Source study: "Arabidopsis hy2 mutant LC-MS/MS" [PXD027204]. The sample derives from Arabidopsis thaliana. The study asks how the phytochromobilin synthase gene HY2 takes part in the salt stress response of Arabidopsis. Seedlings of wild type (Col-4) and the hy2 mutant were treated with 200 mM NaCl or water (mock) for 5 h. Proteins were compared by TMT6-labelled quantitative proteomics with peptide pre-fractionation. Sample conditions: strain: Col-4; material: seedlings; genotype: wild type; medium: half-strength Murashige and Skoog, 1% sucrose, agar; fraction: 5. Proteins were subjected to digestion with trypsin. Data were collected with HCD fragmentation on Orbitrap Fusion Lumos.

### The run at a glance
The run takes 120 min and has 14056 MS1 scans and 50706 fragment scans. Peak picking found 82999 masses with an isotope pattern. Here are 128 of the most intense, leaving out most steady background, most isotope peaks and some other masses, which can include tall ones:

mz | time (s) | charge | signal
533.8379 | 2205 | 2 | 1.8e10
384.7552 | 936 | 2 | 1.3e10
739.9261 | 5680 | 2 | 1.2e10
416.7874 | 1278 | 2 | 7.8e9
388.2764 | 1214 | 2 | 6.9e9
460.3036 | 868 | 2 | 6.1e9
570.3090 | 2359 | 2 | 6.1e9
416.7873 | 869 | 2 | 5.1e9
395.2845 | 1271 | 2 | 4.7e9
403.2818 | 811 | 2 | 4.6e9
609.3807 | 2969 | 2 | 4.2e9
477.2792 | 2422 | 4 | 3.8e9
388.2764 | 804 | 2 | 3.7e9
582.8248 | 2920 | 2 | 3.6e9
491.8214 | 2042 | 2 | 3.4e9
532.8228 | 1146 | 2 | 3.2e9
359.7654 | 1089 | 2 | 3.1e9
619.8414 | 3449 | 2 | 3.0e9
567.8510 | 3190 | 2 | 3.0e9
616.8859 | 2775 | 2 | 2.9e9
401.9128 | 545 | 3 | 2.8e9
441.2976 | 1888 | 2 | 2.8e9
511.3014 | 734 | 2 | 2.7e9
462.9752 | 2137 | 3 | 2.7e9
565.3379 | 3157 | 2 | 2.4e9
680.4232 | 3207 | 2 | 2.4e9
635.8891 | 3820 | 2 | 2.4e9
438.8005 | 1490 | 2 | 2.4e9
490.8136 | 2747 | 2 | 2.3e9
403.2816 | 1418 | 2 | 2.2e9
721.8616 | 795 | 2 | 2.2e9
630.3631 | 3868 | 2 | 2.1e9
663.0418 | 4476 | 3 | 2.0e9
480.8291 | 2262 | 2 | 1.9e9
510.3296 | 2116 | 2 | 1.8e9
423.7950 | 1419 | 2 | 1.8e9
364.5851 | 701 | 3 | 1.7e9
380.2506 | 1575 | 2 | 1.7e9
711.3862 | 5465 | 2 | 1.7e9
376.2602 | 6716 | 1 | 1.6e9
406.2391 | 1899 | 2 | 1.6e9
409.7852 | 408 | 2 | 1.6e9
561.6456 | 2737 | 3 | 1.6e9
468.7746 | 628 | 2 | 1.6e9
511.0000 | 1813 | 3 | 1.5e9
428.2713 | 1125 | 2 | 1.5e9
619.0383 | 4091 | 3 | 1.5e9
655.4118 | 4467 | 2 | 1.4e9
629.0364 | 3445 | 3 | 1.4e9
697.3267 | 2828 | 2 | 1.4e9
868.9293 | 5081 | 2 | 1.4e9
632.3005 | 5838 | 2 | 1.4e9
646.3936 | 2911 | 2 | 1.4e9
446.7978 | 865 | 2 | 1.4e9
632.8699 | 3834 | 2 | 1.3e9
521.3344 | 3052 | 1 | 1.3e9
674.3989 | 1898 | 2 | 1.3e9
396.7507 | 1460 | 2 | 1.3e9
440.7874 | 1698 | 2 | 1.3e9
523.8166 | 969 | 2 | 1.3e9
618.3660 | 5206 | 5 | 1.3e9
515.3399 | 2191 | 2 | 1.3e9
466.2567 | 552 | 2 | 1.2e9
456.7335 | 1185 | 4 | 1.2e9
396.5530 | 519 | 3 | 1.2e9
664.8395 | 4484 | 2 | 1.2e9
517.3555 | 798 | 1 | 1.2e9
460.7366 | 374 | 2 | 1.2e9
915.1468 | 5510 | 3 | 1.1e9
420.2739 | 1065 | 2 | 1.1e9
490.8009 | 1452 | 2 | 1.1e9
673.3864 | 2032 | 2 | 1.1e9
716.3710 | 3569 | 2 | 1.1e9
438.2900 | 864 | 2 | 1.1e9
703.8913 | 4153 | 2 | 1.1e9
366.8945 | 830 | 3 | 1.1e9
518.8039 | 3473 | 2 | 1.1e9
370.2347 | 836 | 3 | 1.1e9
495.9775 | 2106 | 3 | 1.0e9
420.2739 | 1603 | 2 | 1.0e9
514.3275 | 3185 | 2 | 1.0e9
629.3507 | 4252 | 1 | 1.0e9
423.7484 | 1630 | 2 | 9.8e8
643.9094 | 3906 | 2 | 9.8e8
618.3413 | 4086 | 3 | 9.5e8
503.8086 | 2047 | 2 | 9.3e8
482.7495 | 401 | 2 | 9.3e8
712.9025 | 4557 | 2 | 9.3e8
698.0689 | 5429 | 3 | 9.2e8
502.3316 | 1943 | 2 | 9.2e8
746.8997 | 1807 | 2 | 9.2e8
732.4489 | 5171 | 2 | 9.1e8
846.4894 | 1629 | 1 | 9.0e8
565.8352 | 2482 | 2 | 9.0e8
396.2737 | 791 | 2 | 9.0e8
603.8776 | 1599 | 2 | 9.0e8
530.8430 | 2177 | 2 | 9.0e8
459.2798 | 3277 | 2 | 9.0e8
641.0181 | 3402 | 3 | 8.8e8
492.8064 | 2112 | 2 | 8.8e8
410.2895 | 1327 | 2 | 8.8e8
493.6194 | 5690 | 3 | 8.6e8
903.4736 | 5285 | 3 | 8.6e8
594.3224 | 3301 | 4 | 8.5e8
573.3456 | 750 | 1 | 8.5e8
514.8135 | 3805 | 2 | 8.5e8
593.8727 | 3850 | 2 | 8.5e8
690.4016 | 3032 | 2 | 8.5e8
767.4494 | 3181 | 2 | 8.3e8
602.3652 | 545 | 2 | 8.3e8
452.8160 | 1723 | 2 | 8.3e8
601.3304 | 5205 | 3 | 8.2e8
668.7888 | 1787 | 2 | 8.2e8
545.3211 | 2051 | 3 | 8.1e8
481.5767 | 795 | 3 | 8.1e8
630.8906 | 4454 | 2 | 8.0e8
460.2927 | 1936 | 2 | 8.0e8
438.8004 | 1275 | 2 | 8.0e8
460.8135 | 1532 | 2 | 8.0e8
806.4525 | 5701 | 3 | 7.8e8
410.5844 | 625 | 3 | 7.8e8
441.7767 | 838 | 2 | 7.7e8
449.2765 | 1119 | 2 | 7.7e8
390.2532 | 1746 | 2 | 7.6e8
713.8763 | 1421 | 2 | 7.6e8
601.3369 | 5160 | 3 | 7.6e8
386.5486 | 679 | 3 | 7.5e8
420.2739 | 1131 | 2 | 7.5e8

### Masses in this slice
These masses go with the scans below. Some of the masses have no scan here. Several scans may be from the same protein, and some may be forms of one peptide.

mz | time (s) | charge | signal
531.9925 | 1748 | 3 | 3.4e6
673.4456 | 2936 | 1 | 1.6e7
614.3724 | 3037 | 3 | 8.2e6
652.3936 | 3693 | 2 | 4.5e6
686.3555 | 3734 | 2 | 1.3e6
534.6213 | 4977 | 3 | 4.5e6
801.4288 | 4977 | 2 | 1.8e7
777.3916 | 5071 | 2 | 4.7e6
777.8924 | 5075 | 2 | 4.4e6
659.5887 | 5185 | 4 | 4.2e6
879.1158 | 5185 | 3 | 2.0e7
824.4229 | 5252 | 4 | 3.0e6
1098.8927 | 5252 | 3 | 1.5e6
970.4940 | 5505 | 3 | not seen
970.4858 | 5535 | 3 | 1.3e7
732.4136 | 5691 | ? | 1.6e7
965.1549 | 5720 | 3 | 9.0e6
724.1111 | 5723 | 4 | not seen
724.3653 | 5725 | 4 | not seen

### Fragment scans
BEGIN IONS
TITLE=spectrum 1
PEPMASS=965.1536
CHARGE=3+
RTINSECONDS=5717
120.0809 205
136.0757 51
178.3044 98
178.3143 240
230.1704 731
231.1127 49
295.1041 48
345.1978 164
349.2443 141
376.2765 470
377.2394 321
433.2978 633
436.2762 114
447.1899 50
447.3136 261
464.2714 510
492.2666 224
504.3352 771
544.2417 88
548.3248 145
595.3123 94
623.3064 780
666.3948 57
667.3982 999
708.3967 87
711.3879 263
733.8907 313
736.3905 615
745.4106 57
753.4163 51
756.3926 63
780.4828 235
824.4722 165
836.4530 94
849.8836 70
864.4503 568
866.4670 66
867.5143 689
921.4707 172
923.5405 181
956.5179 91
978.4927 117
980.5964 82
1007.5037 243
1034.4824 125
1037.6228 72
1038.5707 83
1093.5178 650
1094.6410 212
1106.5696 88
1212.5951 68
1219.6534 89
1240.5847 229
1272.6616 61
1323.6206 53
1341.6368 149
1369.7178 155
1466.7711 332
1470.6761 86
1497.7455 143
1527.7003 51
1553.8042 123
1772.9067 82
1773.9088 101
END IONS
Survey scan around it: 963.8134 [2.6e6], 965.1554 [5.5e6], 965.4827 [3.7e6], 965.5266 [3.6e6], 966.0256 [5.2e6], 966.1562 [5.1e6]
Labelled peaks: 120.0809: immonium F | 136.0757: immonium Y | 230.1704: intact tag | 345.1978: b1 | 376.2765: y1 | 447.3136: y2 | 464.2714: a2 | 492.2666: b2 | 504.3352: y3 | 595.3123: a3 | 623.3064: b3 | 667.3982: y4 | 708.3967: a4 | 736.3905: b4 | 780.4828: y5 | 836.4530: a5 | 864.4503: b5 | 867.5143: y6 | 921.4707: b6 | 978.4927: b7 | 980.5964: y7 | 1037.6228: y8 | 1093.5178: b8 | 1094.6410: y9 | 1212.5951: a9 | 1240.5847: b9 | 1323.6206: b10-H2O | 1341.6368: b10 | 1470.6761: b11 | 1527.7003: b12
Best candidate: [TMT6plex]-DFMIQGGDFTEGNGTGGISIYGAK[TMT6plex]
Confidence: very strong, 99%
Close rivals: nothing close

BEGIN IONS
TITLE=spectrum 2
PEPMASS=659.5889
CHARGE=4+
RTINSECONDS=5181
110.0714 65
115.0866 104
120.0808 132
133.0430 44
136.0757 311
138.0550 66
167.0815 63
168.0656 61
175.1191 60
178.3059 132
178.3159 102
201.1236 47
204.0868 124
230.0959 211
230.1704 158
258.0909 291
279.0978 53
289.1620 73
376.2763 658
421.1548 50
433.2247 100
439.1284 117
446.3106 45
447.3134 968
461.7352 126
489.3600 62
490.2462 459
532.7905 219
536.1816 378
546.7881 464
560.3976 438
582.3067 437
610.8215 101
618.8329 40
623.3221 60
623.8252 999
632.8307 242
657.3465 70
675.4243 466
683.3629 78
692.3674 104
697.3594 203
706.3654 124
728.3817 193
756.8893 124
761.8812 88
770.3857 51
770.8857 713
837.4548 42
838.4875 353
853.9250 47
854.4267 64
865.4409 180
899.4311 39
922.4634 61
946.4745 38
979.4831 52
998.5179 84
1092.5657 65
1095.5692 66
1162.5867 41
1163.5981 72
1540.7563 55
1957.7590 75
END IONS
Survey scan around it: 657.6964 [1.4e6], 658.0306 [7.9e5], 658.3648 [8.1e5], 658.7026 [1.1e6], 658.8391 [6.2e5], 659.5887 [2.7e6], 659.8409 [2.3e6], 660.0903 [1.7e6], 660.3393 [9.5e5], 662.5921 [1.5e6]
Labelled peaks: 110.0714: immonium H | 120.0808: immonium F | 133.0430: immonium C(cam) | 136.0757: immonium Y | 230.0959: internal PC[Carbamidomethyl]-CO | 230.1704: intact tag | 258.0909: internal PC[Carbamidomethyl] | 279.0978: internal YD | 376.2763: y1 | 421.1548: internal PC[Carbamidomethyl]Y | 433.2247: b5++ | 439.1284: internal C[Carbamidomethyl]YD | 447.3134: y2 | 461.7352: b6++ | 490.2462: b7++ | 536.1816: internal PC[Carbamidomethyl]YD | 546.7881: b8++ | 560.3976: y3 | 582.3067: b9++ | 623.8252: b10-H2O++ | 632.8307: b10++ | 657.3465: b3 | 675.4243: y4 | 697.3594: b11-H2O++ | 706.3654: b11++ | 728.3817: b4 | 761.8812: b12-H2O++ | 770.8857: b12++ | 838.4875: y5 | 865.4409: b5 | 899.4311: b14++ | 922.4634: b6 | 979.4831: b7 | 998.5179: y6 | 1092.5657: b8 | 1095.5692: y7 | 1163.5981: b9 | 1540.7563: b12
Best candidate: [TMT6plex]-YTYAHGGLATFEPC[Carbamidomethyl]YDLAK[TMT6plex]
Confidence: very strong, 99%
Close rivals: nothing close

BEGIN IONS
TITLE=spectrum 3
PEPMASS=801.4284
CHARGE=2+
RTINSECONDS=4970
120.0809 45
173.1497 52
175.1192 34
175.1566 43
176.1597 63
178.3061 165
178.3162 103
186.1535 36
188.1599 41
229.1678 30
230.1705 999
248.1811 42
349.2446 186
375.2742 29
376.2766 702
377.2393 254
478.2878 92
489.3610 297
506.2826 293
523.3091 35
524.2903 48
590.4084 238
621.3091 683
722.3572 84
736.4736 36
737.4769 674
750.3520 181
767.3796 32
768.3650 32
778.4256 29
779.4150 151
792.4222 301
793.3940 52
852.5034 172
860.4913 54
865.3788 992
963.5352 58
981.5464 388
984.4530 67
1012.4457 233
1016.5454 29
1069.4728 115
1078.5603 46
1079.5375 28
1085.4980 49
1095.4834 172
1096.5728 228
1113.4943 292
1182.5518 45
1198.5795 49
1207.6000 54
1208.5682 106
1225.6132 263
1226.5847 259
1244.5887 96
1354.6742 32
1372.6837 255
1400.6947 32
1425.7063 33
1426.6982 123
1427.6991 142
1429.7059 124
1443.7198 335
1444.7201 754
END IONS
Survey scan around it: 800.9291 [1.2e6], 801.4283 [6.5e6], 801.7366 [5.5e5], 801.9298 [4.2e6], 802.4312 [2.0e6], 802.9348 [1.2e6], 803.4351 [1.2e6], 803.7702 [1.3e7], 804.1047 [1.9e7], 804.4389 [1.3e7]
Labelled peaks: 120.0809: immonium F | 230.1705: intact tag | 349.2446: a1 | 376.2766: y1 | 377.2393: b1 | 478.2878: a2 | 489.3610: y2 | 506.2826: b2 | 590.4084: y3 | 621.3091: b3 | 722.3572: a4 | 737.4769: y4 | 750.3520: b4 | 792.4222: prec-H2O++ | 852.5034: y5 | 865.3788: b5 | 963.5352: y6-H2O | 981.5464: y6 | 984.4530: a6 | 1012.4457: b6 | 1078.5603: y7-H2O | 1079.5375: y7-NH3 | 1085.4980: a7 | 1095.4834: b7-H2O | 1096.5728: y7 | 1113.4943: b7 | 1198.5795: a8 | 1207.6000: y8-H2O | 1208.5682: b8-H2O | 1225.6132: y8 | 1226.5847: b8
Best candidate: [TMT6plex]-FEDEN[Deamidated]FTLK[TMT6plex]
Confidence: very strong, 99%
Close rivals: nothing close

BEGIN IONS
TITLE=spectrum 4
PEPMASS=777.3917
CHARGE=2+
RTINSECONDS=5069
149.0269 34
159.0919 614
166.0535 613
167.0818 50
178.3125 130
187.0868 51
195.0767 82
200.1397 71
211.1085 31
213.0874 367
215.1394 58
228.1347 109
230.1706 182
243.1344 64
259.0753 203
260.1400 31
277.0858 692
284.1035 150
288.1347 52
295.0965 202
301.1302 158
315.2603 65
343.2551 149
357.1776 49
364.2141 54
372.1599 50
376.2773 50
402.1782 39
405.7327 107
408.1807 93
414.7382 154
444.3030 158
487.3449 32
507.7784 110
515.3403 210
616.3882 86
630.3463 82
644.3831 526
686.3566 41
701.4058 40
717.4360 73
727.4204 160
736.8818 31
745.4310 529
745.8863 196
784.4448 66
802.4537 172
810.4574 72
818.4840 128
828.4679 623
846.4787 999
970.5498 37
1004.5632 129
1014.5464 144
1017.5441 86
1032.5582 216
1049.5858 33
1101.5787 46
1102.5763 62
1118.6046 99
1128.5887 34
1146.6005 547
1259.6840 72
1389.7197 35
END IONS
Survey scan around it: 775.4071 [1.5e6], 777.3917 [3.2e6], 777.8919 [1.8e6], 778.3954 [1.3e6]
Labelled peaks: 159.0919: immonium W | 166.0535: y1 | 200.1397: internal NL-CO | 215.1394: internal LE-CO | 228.1347: internal NL | 230.1706: intact tag | 243.1344: internal LE | 260.1400: internal TW-CO | 277.0858: y2-H2O | 288.1347: internal TW | 295.0965: y2 | 301.1302: internal WN | 315.2603: a1 | 343.2551: b1 | 357.1776: internal NLE | 402.1782: internal TWN | 408.1807: y3 | 444.3030: b2 | 487.3449: a3 | 515.3403: b3 | 616.3882: a4 | 644.3831: b4 | 717.4360: a5 | 727.4204: b5-H2O | 745.4310: b5 | 818.4840: a6 | 828.4679: b6-H2O | 846.4787: b6 | 1004.5632: a7 | 1014.5464: b7-H2O | 1032.5582: b7 | 1118.6046: a8 | 1128.5887: b8-H2O | 1146.6005: b8 | 1259.6840: b9
Best candidate: [TMT6plex]-LTAETTWNLEM[Oxidation]
Confidence: very strong, 99%
Close rivals: nothing close

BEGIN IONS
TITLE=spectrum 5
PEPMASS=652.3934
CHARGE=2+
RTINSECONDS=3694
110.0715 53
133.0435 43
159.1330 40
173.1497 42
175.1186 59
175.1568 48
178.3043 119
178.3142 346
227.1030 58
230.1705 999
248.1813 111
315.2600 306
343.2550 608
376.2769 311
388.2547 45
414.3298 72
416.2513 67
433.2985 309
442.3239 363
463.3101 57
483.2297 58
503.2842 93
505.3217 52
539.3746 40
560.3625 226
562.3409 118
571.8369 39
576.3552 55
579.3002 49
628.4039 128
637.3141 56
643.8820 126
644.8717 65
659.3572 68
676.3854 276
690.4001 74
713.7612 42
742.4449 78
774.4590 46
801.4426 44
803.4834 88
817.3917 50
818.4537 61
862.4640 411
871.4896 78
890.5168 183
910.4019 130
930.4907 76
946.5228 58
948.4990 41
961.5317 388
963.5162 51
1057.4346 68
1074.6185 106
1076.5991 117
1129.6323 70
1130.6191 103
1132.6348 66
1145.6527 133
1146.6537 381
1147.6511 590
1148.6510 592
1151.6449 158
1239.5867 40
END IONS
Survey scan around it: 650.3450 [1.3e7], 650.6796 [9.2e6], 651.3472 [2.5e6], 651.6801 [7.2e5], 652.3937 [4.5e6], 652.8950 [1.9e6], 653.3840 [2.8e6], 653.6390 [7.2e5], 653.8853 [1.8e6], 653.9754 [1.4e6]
Labelled peaks: 230.1705: intact tag | 315.2600: a1 | 343.2550: b1 | 376.2769: y1 | 414.3298: a2 | 433.2985: y2 | 442.3239: b2 | 562.3409: y3 | 628.4039: b3 | 643.8820: prec-NH3++ | 659.3572: y4-NH3 | 676.3854: y4 | 742.4449: b4 | 862.4640: y5 | 871.4896: b5 | 961.5317: y6
Best candidate: [TMT6plex]-IVWNEGK[TMT6plex]
Confidence: very strong, 99%
Close rivals: nothing close
Probable second peptide in the scan: [TMT6plex]-WSLNAEK[TMT6plex], charge 2, m/z 653.38; its peaks: 503.2842: b2 | 505.3217: y2 | 576.3552: y3 | 690.4001: y4 | 801.4426: b5 | 803.4834: y5 | 890.5168: y6 | 930.4907: b6

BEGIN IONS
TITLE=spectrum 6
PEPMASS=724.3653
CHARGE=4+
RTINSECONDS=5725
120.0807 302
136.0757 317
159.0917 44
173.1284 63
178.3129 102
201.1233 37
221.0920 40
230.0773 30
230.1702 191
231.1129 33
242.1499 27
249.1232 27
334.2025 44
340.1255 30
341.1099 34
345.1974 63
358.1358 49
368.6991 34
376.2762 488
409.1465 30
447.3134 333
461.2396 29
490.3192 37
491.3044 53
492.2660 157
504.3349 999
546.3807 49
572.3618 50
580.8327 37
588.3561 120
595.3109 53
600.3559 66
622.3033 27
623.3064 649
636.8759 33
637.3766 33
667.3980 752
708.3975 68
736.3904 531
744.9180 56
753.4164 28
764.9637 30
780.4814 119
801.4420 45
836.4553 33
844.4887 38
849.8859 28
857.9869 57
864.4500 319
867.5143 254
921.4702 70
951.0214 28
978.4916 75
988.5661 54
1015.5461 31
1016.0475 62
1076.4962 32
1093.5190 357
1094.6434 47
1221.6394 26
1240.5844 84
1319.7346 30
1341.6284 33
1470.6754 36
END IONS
Against scan 1, this peptide measures about 0.99 Da heavier. The peaks in common include that scan's b11, y1, y2, y3, y4, y5, y6 and y9.
Labelled peaks: 120.0807: immonium F | 136.0757: immonium Y | 173.1284: internal IS-CO | 201.1233: internal IS | 221.0920: internal YG | 230.0773: internal GGD | 230.1702: intact tag | 231.1129: internal FT-H2O | 242.1499: internal IQ | 249.1232: internal FT | 334.2025: y4++ | 345.1974: b1 | 358.1358: internal QGGD | 376.2762: y1 | 447.3134: y2 | 492.2660: b2 | 504.3349: y3 | 595.3109: a3 | 623.3064: b3 | 667.3980: y4 | 708.3975: a4 | 736.3904: b4 | 780.4814: y5 | 836.4553: a5 | 864.4500: b5 | 867.5143: y6 | 921.4702: b6 | 978.4916: b7 | 1076.4962: b8-NH3 | 1093.5190: b8 | 1094.6434: y9 | 1240.5844: b9 | 1341.6284: b10 | 1470.6754: b11
Best candidate: [TMT6plex]-DFMIQGGDFTEGN[Deamidated]GTGGISIYGAK[TMT6plex]
Confidence: moderate, 70%
Close rivals: [TMT6plex]-DFMIQGGDFTEGNGTGGISIYGAK[TMT6plex] via the M+1 peak (very weak, 20%)
Either deamidation, or the instrument picked a heavier isotope.

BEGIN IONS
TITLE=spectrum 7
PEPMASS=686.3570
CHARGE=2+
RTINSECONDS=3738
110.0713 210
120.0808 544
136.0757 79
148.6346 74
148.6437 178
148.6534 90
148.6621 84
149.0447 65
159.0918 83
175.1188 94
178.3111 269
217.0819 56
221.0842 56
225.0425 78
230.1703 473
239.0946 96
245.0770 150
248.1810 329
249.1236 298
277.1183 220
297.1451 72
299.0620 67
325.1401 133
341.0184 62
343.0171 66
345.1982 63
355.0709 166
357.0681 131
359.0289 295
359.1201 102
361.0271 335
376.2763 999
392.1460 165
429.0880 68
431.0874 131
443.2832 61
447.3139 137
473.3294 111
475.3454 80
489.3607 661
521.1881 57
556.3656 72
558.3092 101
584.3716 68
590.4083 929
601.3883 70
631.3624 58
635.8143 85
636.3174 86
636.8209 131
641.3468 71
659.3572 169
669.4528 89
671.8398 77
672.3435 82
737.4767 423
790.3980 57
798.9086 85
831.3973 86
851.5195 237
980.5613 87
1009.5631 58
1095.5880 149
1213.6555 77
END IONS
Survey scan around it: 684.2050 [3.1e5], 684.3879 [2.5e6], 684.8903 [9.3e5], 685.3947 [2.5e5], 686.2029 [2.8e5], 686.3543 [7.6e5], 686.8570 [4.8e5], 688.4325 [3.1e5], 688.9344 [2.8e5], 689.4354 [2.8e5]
Against scan 3, this peptide measures about 230.14 Da lighter. The peaks in common include that scan's y1, y2, y3 and y4.
Labelled peaks: 120.0808: immonium F | 217.0819: internal ED-CO | 230.1703: intact tag | 245.0770: internal ED | 249.1236: a2 | 277.1183: b2 | 359.1201: internal DEN | 376.2763: y1 | 392.1460: b3 | 489.3607: y2 | 521.1881: b4 | 590.4083: y3 | 737.4767: y4 | 851.5195: y5 | 980.5613: y6 | 1095.5880: y7
Best candidate: FEDENFTLK[TMT6plex]
Confidence: very strong, 99%
Close rivals: nothing close

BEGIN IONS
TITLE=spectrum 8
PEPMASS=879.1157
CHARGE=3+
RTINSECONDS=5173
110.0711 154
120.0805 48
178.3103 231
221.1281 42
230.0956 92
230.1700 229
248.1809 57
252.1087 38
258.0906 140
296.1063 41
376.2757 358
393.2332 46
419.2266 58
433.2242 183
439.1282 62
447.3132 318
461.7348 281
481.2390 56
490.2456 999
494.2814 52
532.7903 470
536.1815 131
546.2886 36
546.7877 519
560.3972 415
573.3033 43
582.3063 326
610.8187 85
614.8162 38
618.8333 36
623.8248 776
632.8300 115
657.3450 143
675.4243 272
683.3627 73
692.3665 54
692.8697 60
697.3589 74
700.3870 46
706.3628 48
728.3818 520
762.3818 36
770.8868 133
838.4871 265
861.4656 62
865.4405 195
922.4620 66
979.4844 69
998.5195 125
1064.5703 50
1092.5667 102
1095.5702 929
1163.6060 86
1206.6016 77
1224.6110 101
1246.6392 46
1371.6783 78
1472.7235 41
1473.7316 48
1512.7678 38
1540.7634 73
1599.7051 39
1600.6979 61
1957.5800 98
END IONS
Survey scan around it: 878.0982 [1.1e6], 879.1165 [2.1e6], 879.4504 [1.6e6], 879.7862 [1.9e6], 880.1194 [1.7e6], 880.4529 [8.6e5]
The same neutral mass as scan 2, at another charge and at about the same time. The peaks in common include that scan's b12++, y1, y2, y3, y4, y5, y6 and y7.
Labelled peaks: 110.0711: immonium H | 120.0805: immonium F | 230.0956: internal PC[Carbamidomethyl]-CO | 230.1700: intact tag | 252.1087: internal HGG | 258.0906: internal PC[Carbamidomethyl] | 376.2757: y1 | 393.2332: b1 | 433.2242: b5++ | 439.1282: internal C[Carbamidomethyl]YD | 447.3132: y2 | 461.7348: b6++ | 481.2390: b7-H2O++ | 490.2456: b7++ | 494.2814: b2 | 536.1815: internal PC[Carbamidomethyl]YD | 546.7877: b8++ | 560.3972: y3 | 573.3033: b9-H2O++ | 582.3063: b9++ | 623.8248: b10-H2O++ | 632.8300: b10++ | 657.3450: b3 | 675.4243: y4 | 697.3589: b11-H2O++ | 700.3870: a4 | 706.3628: b11++ | 728.3818: b4 | 770.8868: b12++ | 838.4871: y5 | 865.4405: b5 | 922.4620: b6 | 979.4844: b7 | 998.5195: y6 | 1064.5703: a8 | 1092.5667: b8 | 1095.5702: y7 | 1163.6060: b9 | 1206.6016: y8-H2O | 1224.6110: y8 | 1246.6392: b10-H2O | 1371.6783: y9 | 1472.7235: y10 | 1473.7316: y10 isotope | 1512.7678: a12 | 1540.7634: b12
Best candidate: [TMT6plex]-YTYAHGGLATFEPC[Carbamidomethyl]YDLAK[TMT6plex]
Confidence: very strong, 99%
Close rivals: nothing close

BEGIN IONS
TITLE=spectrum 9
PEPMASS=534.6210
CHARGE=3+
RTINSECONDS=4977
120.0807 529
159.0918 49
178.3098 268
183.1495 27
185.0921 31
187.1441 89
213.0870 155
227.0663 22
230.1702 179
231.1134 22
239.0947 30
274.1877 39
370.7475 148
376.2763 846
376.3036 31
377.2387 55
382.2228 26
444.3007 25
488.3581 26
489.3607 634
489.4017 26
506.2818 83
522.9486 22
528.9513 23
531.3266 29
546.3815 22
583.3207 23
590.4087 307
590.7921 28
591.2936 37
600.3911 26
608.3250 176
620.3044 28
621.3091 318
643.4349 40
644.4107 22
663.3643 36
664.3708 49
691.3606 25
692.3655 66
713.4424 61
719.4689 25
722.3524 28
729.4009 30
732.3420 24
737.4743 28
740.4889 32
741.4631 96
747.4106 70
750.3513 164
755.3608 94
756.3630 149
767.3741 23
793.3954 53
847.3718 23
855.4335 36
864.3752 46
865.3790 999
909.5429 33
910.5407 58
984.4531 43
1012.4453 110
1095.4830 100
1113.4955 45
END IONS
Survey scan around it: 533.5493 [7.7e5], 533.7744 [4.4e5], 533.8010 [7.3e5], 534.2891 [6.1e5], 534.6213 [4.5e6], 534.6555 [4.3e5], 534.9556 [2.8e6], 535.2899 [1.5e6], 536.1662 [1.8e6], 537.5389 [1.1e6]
The same neutral mass as scan 3, at another charge and at about the same time. Shared peaks include that scan's b4, b5, b6, b7, y1, y2, y3 and y4.
Labelled peaks: 120.0807: immonium F | 230.1702: intact tag | 376.2763: y1 | 377.2387: b1 | 489.3607: y2 | 506.2818: b2 | 590.4087: y3 | 621.3091: b3 | 719.4689: y4-H2O | 722.3524: a4 | 732.3420: b4-H2O | 737.4743: y4 | 750.3513: b4 | 847.3718: b5-H2O | 865.3790: b5 | 984.4531: a6 | 1012.4453: b6 | 1095.4830: b7-H2O | 1113.4955: b7
Best candidate: [TMT6plex]-FEDEN[Deamidated]FTLK[TMT6plex]
Confidence: very strong, 99%
Close rivals: nothing close

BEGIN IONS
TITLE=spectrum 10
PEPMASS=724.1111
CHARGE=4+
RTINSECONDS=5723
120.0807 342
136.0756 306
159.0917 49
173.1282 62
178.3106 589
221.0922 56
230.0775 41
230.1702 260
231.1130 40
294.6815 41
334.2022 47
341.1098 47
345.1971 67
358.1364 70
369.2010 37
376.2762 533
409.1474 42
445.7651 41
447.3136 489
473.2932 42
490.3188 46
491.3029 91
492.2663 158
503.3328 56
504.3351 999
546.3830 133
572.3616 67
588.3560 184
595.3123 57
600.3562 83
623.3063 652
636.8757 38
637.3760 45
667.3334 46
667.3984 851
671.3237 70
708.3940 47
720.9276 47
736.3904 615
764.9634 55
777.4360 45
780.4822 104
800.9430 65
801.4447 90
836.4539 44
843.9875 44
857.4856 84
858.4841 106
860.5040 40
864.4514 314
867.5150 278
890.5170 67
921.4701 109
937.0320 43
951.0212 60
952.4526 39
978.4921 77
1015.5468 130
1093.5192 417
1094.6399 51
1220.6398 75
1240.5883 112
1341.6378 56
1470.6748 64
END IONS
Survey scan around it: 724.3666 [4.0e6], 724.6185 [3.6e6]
The same neutral mass as scan 1, at another charge and at about the same time. The peaks in common include that scan's b11, y1, y2, y3, y4, y5, y6 and y9.
Labelled peaks: 120.0807: immonium F | 136.0756: immonium Y | 221.0922: internal YG | 230.0775: internal GGD | 230.1702: intact tag | 334.2022: y4++ | 345.1971: b1 | 358.1364: internal QGGD | 376.2762: y1 | 447.3136: y2 | 492.2663: b2 | 504.3351: y3 | 595.3123: a3 | 623.3063: b3 | 667.3984: y4 | 708.3940: a4 | 736.3904: b4 | 780.4822: y5 | 836.4539: a5 | 864.4514: b5 | 867.5150: y6 | 921.4701: b6 | 978.4921: b7 | 1093.5192: b8 | 1094.6399: y9 | 1240.5883: b9 | 1341.6378: b10 | 1470.6748: b11
Best candidate: [TMT6plex]-DFMIQGGDFTEGNGTGGISIYGAK[TMT6plex]
Confidence: strong, 90%
Close rivals: nothing close

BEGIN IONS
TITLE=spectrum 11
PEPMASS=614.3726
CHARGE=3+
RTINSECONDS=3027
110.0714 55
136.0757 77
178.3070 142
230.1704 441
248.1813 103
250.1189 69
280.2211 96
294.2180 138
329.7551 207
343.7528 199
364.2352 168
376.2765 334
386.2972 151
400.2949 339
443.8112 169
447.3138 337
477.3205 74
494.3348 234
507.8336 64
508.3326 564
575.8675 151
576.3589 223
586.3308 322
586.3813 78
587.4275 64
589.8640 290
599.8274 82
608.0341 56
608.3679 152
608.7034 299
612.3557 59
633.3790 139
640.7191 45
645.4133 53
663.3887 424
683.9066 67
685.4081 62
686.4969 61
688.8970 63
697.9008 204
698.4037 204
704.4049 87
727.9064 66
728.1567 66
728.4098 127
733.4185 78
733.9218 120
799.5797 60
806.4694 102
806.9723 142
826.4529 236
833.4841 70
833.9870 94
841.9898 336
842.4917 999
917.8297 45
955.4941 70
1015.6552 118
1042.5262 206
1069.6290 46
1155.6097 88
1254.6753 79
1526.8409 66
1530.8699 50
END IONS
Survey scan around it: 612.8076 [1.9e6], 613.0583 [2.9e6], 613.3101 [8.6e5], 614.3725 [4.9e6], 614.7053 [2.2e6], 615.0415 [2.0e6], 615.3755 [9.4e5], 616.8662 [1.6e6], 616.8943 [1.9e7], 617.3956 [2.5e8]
Labelled peaks: 136.0757: immonium Y | 230.1704: intact tag | 294.2180: b1++ | 343.7528: b2++ | 376.2765: y1 | 400.2949: b3++ | 443.8112: b4++ | 447.3138: y2 | 508.3326: b5++ | 576.3589: y3 | 587.4275: b1 | 589.8640: b6++ | 608.3679: prec-H2O+++ | 608.7034: prec-H2O+++ isotope | 633.3790: b7++ | 663.3887: y4 | 686.4969: b2 | 688.8970: b8-H2O++ | 697.9008: b8++ | 698.4037: b8++ isotope | 733.4185: b9++ | 733.9218: b9++ isotope | 799.5797: b3 | 826.4529: y5 | 955.4941: y6 | 1015.6552: b5 | 1042.5262: y7 | 1155.6097: y8 | 1254.6753: y9
Best candidate: [TMT6plex]-K[TMT6plex]VLSEYSEAK[TMT6plex]
Confidence: very strong, 99%
Close rivals: nothing close

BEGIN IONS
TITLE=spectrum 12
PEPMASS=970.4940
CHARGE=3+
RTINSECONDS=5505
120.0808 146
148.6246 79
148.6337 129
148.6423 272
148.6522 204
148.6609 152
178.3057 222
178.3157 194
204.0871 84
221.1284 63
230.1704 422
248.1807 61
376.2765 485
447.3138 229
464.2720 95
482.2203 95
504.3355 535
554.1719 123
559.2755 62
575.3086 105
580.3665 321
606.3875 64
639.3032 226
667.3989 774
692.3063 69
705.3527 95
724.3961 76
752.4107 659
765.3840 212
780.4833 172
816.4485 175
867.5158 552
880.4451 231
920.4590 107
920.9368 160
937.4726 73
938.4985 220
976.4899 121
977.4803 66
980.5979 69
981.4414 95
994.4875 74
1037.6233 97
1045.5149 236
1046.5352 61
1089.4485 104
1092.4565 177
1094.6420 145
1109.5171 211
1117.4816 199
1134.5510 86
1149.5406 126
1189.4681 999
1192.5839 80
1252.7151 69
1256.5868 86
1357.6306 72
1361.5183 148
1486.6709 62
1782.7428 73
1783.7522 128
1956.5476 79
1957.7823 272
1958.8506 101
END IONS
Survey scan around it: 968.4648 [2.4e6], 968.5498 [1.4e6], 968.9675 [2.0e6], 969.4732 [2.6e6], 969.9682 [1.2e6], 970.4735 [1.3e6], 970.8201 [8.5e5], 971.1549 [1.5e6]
Against scan 1, this peptide measures about 16.02 Da heavier. Recurring here: scan 1's y2, y3, y4, y5, y6, y7, y8 and y9. Shifted by that mass: that scan's b6 to 937.4726, b8 to 1109.5171, b9 to 1256.5868, b10 to 1357.6306, b11 to 1486.6709.
Labelled peaks: 120.0808: immonium F | 230.1704: intact tag | 376.2765: y1 | 447.3138: y2 | 464.2720: a2 | 504.3355: y3 | 639.3032: b3 | 667.3989: y4 | 780.4833: y5 | 816.4485: b5-CH4SO | 867.5158: y6 | 880.4451: b5 | 937.4726: b6 | 980.5979: y7 | 994.4875: b7 | 1037.6233: y8 | 1045.5149: b8-CH4SO | 1094.6420: y9 | 1109.5171: b8 | 1192.5839: b9-CH4SO | 1252.7151: y11 | 1256.5868: b9 | 1357.6306: b10 | 1486.6709: b11
Best candidate: [TMT6plex]-DFM[Oxidation]IQGGDFTEGNGTGGISIYGAK[TMT6plex]
Confidence: strong, 90%
Close rivals: nothing close

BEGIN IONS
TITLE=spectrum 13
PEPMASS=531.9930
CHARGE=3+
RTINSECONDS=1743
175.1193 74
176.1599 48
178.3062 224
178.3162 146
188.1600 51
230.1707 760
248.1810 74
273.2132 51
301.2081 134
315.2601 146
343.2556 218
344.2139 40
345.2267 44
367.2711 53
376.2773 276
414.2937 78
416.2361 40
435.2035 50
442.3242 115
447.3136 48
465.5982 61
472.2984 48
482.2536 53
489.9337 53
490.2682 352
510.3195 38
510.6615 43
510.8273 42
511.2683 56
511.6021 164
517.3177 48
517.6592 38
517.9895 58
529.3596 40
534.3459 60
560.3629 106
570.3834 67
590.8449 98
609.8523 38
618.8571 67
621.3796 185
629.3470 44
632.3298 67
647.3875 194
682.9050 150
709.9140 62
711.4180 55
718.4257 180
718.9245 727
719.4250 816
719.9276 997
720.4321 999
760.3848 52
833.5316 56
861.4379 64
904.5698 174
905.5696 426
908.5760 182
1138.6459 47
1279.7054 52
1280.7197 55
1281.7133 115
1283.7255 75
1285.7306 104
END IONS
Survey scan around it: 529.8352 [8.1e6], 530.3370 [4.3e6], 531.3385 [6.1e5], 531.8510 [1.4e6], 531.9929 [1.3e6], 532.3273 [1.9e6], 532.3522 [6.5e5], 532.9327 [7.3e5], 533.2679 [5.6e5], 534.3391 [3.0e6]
Labelled peaks: 230.1707: intact tag | 273.2132: a1 | 301.2081: b1 | 367.2711: y2++ | 376.2773: y1 | 414.2937: b2 | 510.8273: y5++ | 590.8449: y6++ | 609.8523: b7++ | 647.3875: y7++ | 861.4379: b6
Best candidate: [TMT6plex]-ALC[Carbamidomethyl]TGEK[TMT6plex]K[TMT6plex]
Confidence: strong, 90%
Close rivals: nothing close

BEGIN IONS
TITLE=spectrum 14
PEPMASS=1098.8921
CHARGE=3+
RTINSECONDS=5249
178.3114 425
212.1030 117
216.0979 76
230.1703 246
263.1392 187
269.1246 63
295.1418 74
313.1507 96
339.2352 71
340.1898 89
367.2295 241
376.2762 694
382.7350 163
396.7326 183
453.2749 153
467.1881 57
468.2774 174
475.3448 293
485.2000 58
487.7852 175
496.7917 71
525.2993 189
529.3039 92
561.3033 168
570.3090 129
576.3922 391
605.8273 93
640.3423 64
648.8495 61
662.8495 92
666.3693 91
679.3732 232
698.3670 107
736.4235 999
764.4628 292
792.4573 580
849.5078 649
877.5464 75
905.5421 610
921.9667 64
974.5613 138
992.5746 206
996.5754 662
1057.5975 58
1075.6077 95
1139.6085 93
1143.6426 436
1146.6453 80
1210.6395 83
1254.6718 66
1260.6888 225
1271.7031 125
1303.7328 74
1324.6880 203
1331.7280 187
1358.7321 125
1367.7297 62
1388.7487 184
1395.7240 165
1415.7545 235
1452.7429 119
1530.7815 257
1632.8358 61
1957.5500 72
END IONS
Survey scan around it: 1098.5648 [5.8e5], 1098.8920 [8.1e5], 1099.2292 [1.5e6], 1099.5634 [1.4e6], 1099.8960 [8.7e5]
Labelled peaks: 212.1030: internal PN | 216.0979: internal NT | 230.1703: intact tag | 269.1246: internal GPN | 295.1418: internal FF | 313.1507: internal PNT | 339.2352: a1 | 340.1898: b5++ | 367.2295: b1 | 376.2762: y1 | 396.7326: b6++ | 453.2749: b7++ | 468.2774: b2 | 475.3448: y2 | 485.2000: internal PNTN[Deamidated]G | 487.7852: b8-H2O++ | 496.7917: b8++ | 525.2993: b3 | 561.3033: b9-H2O++ | 570.3090: b9++ | 576.3922: y3 | 605.8273: b10++ | 662.8495: b11++ | 679.3732: b5 | 698.3670: b12++ | 736.4235: y4 | 764.4628: a6 | 792.4573: b6 | 849.5078: y5 | 877.5464: a7 | 905.5421: b7 | 921.9667: y14++ | 974.5613: b8-H2O | 992.5746: b8 | 996.5754: y6 | 1075.6077: b9-CH4SO | 1139.6085: b9 | 1143.6426: y7 | 1146.6453: b10-CH4SO | 1210.6395: b10 | 1254.6718: y8-NH3 | 1260.6888: b11-CH4SO | 1271.7031: y8 | 1324.6880: b11 | 1331.7280: b12-CH4SO | 1358.7321: y9 | 1367.7297: a12 | 1388.7487: b13-CH4SO | 1395.7240: b12 | 1415.7545: y10 | 1452.7429: b13 | 1530.7815: y11
Best candidate: [TMT6plex]-HTGPGILSM[Oxidation]ANAGPNTN[Deamidated]GSQFFIC[Carbamidomethyl]TVK[TMT6plex]
Confidence: strong, 90%
Close rivals: nothing close

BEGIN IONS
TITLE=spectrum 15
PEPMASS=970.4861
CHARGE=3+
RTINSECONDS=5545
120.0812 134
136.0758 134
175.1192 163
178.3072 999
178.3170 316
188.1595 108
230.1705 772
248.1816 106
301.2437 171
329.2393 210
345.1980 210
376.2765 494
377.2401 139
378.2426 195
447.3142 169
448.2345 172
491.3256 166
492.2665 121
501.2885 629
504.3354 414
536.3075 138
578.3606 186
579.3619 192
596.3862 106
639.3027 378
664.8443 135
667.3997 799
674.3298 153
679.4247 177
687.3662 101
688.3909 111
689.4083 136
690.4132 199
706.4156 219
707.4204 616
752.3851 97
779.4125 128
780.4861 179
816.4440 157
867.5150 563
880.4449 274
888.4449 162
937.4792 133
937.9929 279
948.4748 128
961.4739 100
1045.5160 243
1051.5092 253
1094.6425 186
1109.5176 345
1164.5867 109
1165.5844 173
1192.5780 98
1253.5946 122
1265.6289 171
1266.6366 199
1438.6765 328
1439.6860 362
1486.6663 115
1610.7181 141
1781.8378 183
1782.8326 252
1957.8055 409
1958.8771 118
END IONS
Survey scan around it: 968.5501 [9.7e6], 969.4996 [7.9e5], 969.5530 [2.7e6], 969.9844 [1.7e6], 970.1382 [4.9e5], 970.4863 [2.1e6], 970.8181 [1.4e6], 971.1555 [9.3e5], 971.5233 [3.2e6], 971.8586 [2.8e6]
The same precursor as scan 12. The peaks in common include that scan's b11, y1, y2, y3, y4, y5, y6 and y9.
Labelled peaks: 120.0812: immonium F | 136.0758: immonium Y | 230.1705: intact tag | 345.1980: b1 | 376.2765: y1 | 447.3142: y2 | 492.2665: b2 | 504.3354: y3 | 639.3027: b3 | 667.3997: y4 | 688.3909: b4-CH4SO | 752.3851: b4 | 780.4861: y5 | 816.4440: b5-CH4SO | 867.5150: y6 | 880.4449: b5 | 1045.5160: b8-CH4SO | 1094.6425: y9 | 1109.5176: b8 | 1486.6663: b11
Best candidate: [TMT6plex]-DFM[Oxidation]IQGGDFTEGNGTGGISIYGAK[TMT6plex]
Confidence: very strong, 99%
Close rivals: nothing close

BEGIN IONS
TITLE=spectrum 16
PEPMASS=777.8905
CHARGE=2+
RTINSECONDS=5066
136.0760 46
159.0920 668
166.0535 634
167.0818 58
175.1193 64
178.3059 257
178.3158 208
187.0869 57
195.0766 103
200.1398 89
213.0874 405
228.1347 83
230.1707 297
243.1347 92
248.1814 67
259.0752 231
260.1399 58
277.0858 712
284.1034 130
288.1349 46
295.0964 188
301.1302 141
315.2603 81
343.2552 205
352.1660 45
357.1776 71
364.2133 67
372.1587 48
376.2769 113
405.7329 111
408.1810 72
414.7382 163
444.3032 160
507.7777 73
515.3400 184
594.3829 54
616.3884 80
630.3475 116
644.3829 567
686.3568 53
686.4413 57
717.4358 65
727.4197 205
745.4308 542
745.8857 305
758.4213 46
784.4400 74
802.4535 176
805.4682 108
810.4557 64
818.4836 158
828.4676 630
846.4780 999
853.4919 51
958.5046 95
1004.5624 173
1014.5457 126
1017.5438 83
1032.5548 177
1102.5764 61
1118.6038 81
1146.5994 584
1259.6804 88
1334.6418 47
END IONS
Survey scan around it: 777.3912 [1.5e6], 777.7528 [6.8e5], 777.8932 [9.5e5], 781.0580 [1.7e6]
Labelled peaks: 159.0920: immonium W | 166.0535: y1 | 200.1398: internal NL-CO | 228.1347: internal NL | 230.1707: intact tag | 243.1347: internal LE | 260.1399: internal TW-CO | 277.0858: y2-H2O | 288.1349: internal TW | 295.0964: y2 | 301.1302: internal WN | 315.2603: a1 | 343.2552: b1 | 357.1776: internal NLE | 408.1810: y3 | 444.3032: b2 | 515.3400: b3 | 616.3884: a4 | 644.3829: b4 | 717.4358: a5 | 727.4197: b5-H2O | 745.4308: b5 | 818.4836: a6 | 828.4676: b6-H2O | 846.4780: b6 | 1004.5624: a7 | 1014.5457: b7-H2O | 1032.5548: b7 | 1118.6038: a8 | 1146.5994: b8 | 1259.6804: b9
Best candidate: [TMT6plex]-LTAETTWNLEM[Oxidation] via the M+1 peak
Confidence: very strong, 99%
Close rivals: nothing close

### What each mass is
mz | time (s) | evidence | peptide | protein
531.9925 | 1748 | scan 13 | [TMT6plex]-ALC[Carbamidomethyl]TGEK[TMT6plex]K[TMT6plex] | CYP20-3
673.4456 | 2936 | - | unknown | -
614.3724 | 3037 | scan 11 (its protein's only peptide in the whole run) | [TMT6plex]-K[TMT6plex]VLSEYSEAK[TMT6plex] | PP4R2L (rests on one peptide)
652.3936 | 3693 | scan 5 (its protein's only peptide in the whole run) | [TMT6plex]-IVWNEGK[TMT6plex] | At1g77540 (rests on one peptide)
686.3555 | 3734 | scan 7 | FEDENFTLK[TMT6plex] | CYP20-3
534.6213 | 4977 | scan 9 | [TMT6plex]-FEDEN[Deamidated]FTLK[TMT6plex] | CYP20-3
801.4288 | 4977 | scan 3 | [TMT6plex]-FEDEN[Deamidated]FTLK[TMT6plex] | CYP20-3
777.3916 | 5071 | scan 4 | [TMT6plex]-LTAETTWNLEM[Oxidation] | OEP24B
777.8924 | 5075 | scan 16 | [TMT6plex]-LTAETTWNLEM[Oxidation] via the M+1 peak | OEP24B
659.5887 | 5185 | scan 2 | [TMT6plex]-YTYAHGGLATFEPC[Carbamidomethyl]YDLAK[TMT6plex] | OEP24B
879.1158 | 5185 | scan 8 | [TMT6plex]-YTYAHGGLATFEPC[Carbamidomethyl]YDLAK[TMT6plex] | OEP24B
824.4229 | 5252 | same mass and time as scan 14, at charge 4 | [TMT6plex]-HTGPGILSM[Oxidation]ANAGPNTN[Deamidated]GSQFFIC[Carbamidomethyl]TVK[TMT6plex] | CYP20-3
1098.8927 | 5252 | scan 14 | [TMT6plex]-HTGPGILSM[Oxidation]ANAGPNTN[Deamidated]GSQFFIC[Carbamidomethyl]TVK[TMT6plex] | CYP20-3
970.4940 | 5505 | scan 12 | [TMT6plex]-DFM[Oxidation]IQGGDFTEGNGTGGISIYGAK[TMT6plex] | CYP20-3
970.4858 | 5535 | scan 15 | [TMT6plex]-DFM[Oxidation]IQGGDFTEGNGTGGISIYGAK[TMT6plex] | CYP20-3
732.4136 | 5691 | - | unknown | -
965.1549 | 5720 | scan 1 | [TMT6plex]-DFMIQGGDFTEGNGTGGISIYGAK[TMT6plex] | CYP20-3
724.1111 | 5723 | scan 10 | [TMT6plex]-DFMIQGGDFTEGNGTGGISIYGAK[TMT6plex] | CYP20-3
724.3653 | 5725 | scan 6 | [TMT6plex]-DFMIQGGDFTEGN[Deamidated]GTGGISIYGAK[TMT6plex] (uncertain) | CYP20-3

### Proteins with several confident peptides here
- Scans 1, 3, 6, 7, 9, 10, 12, 13, 14 and 15: 4 peptides of Peptidyl-prolyl cis-trans isomerase CYP20-3, chloroplastic (CYP20-3, P34791). These scans cover residues 129-136 and 150-209 of its 260 residues.
- Scans 2, 4, 8 and 16: 2 peptides of Outer envelope pore protein 24B, chloroplastic (OEP24B, Q8H0Y1). These scans cover residues 127-145 and 203-213 of its 213 residues.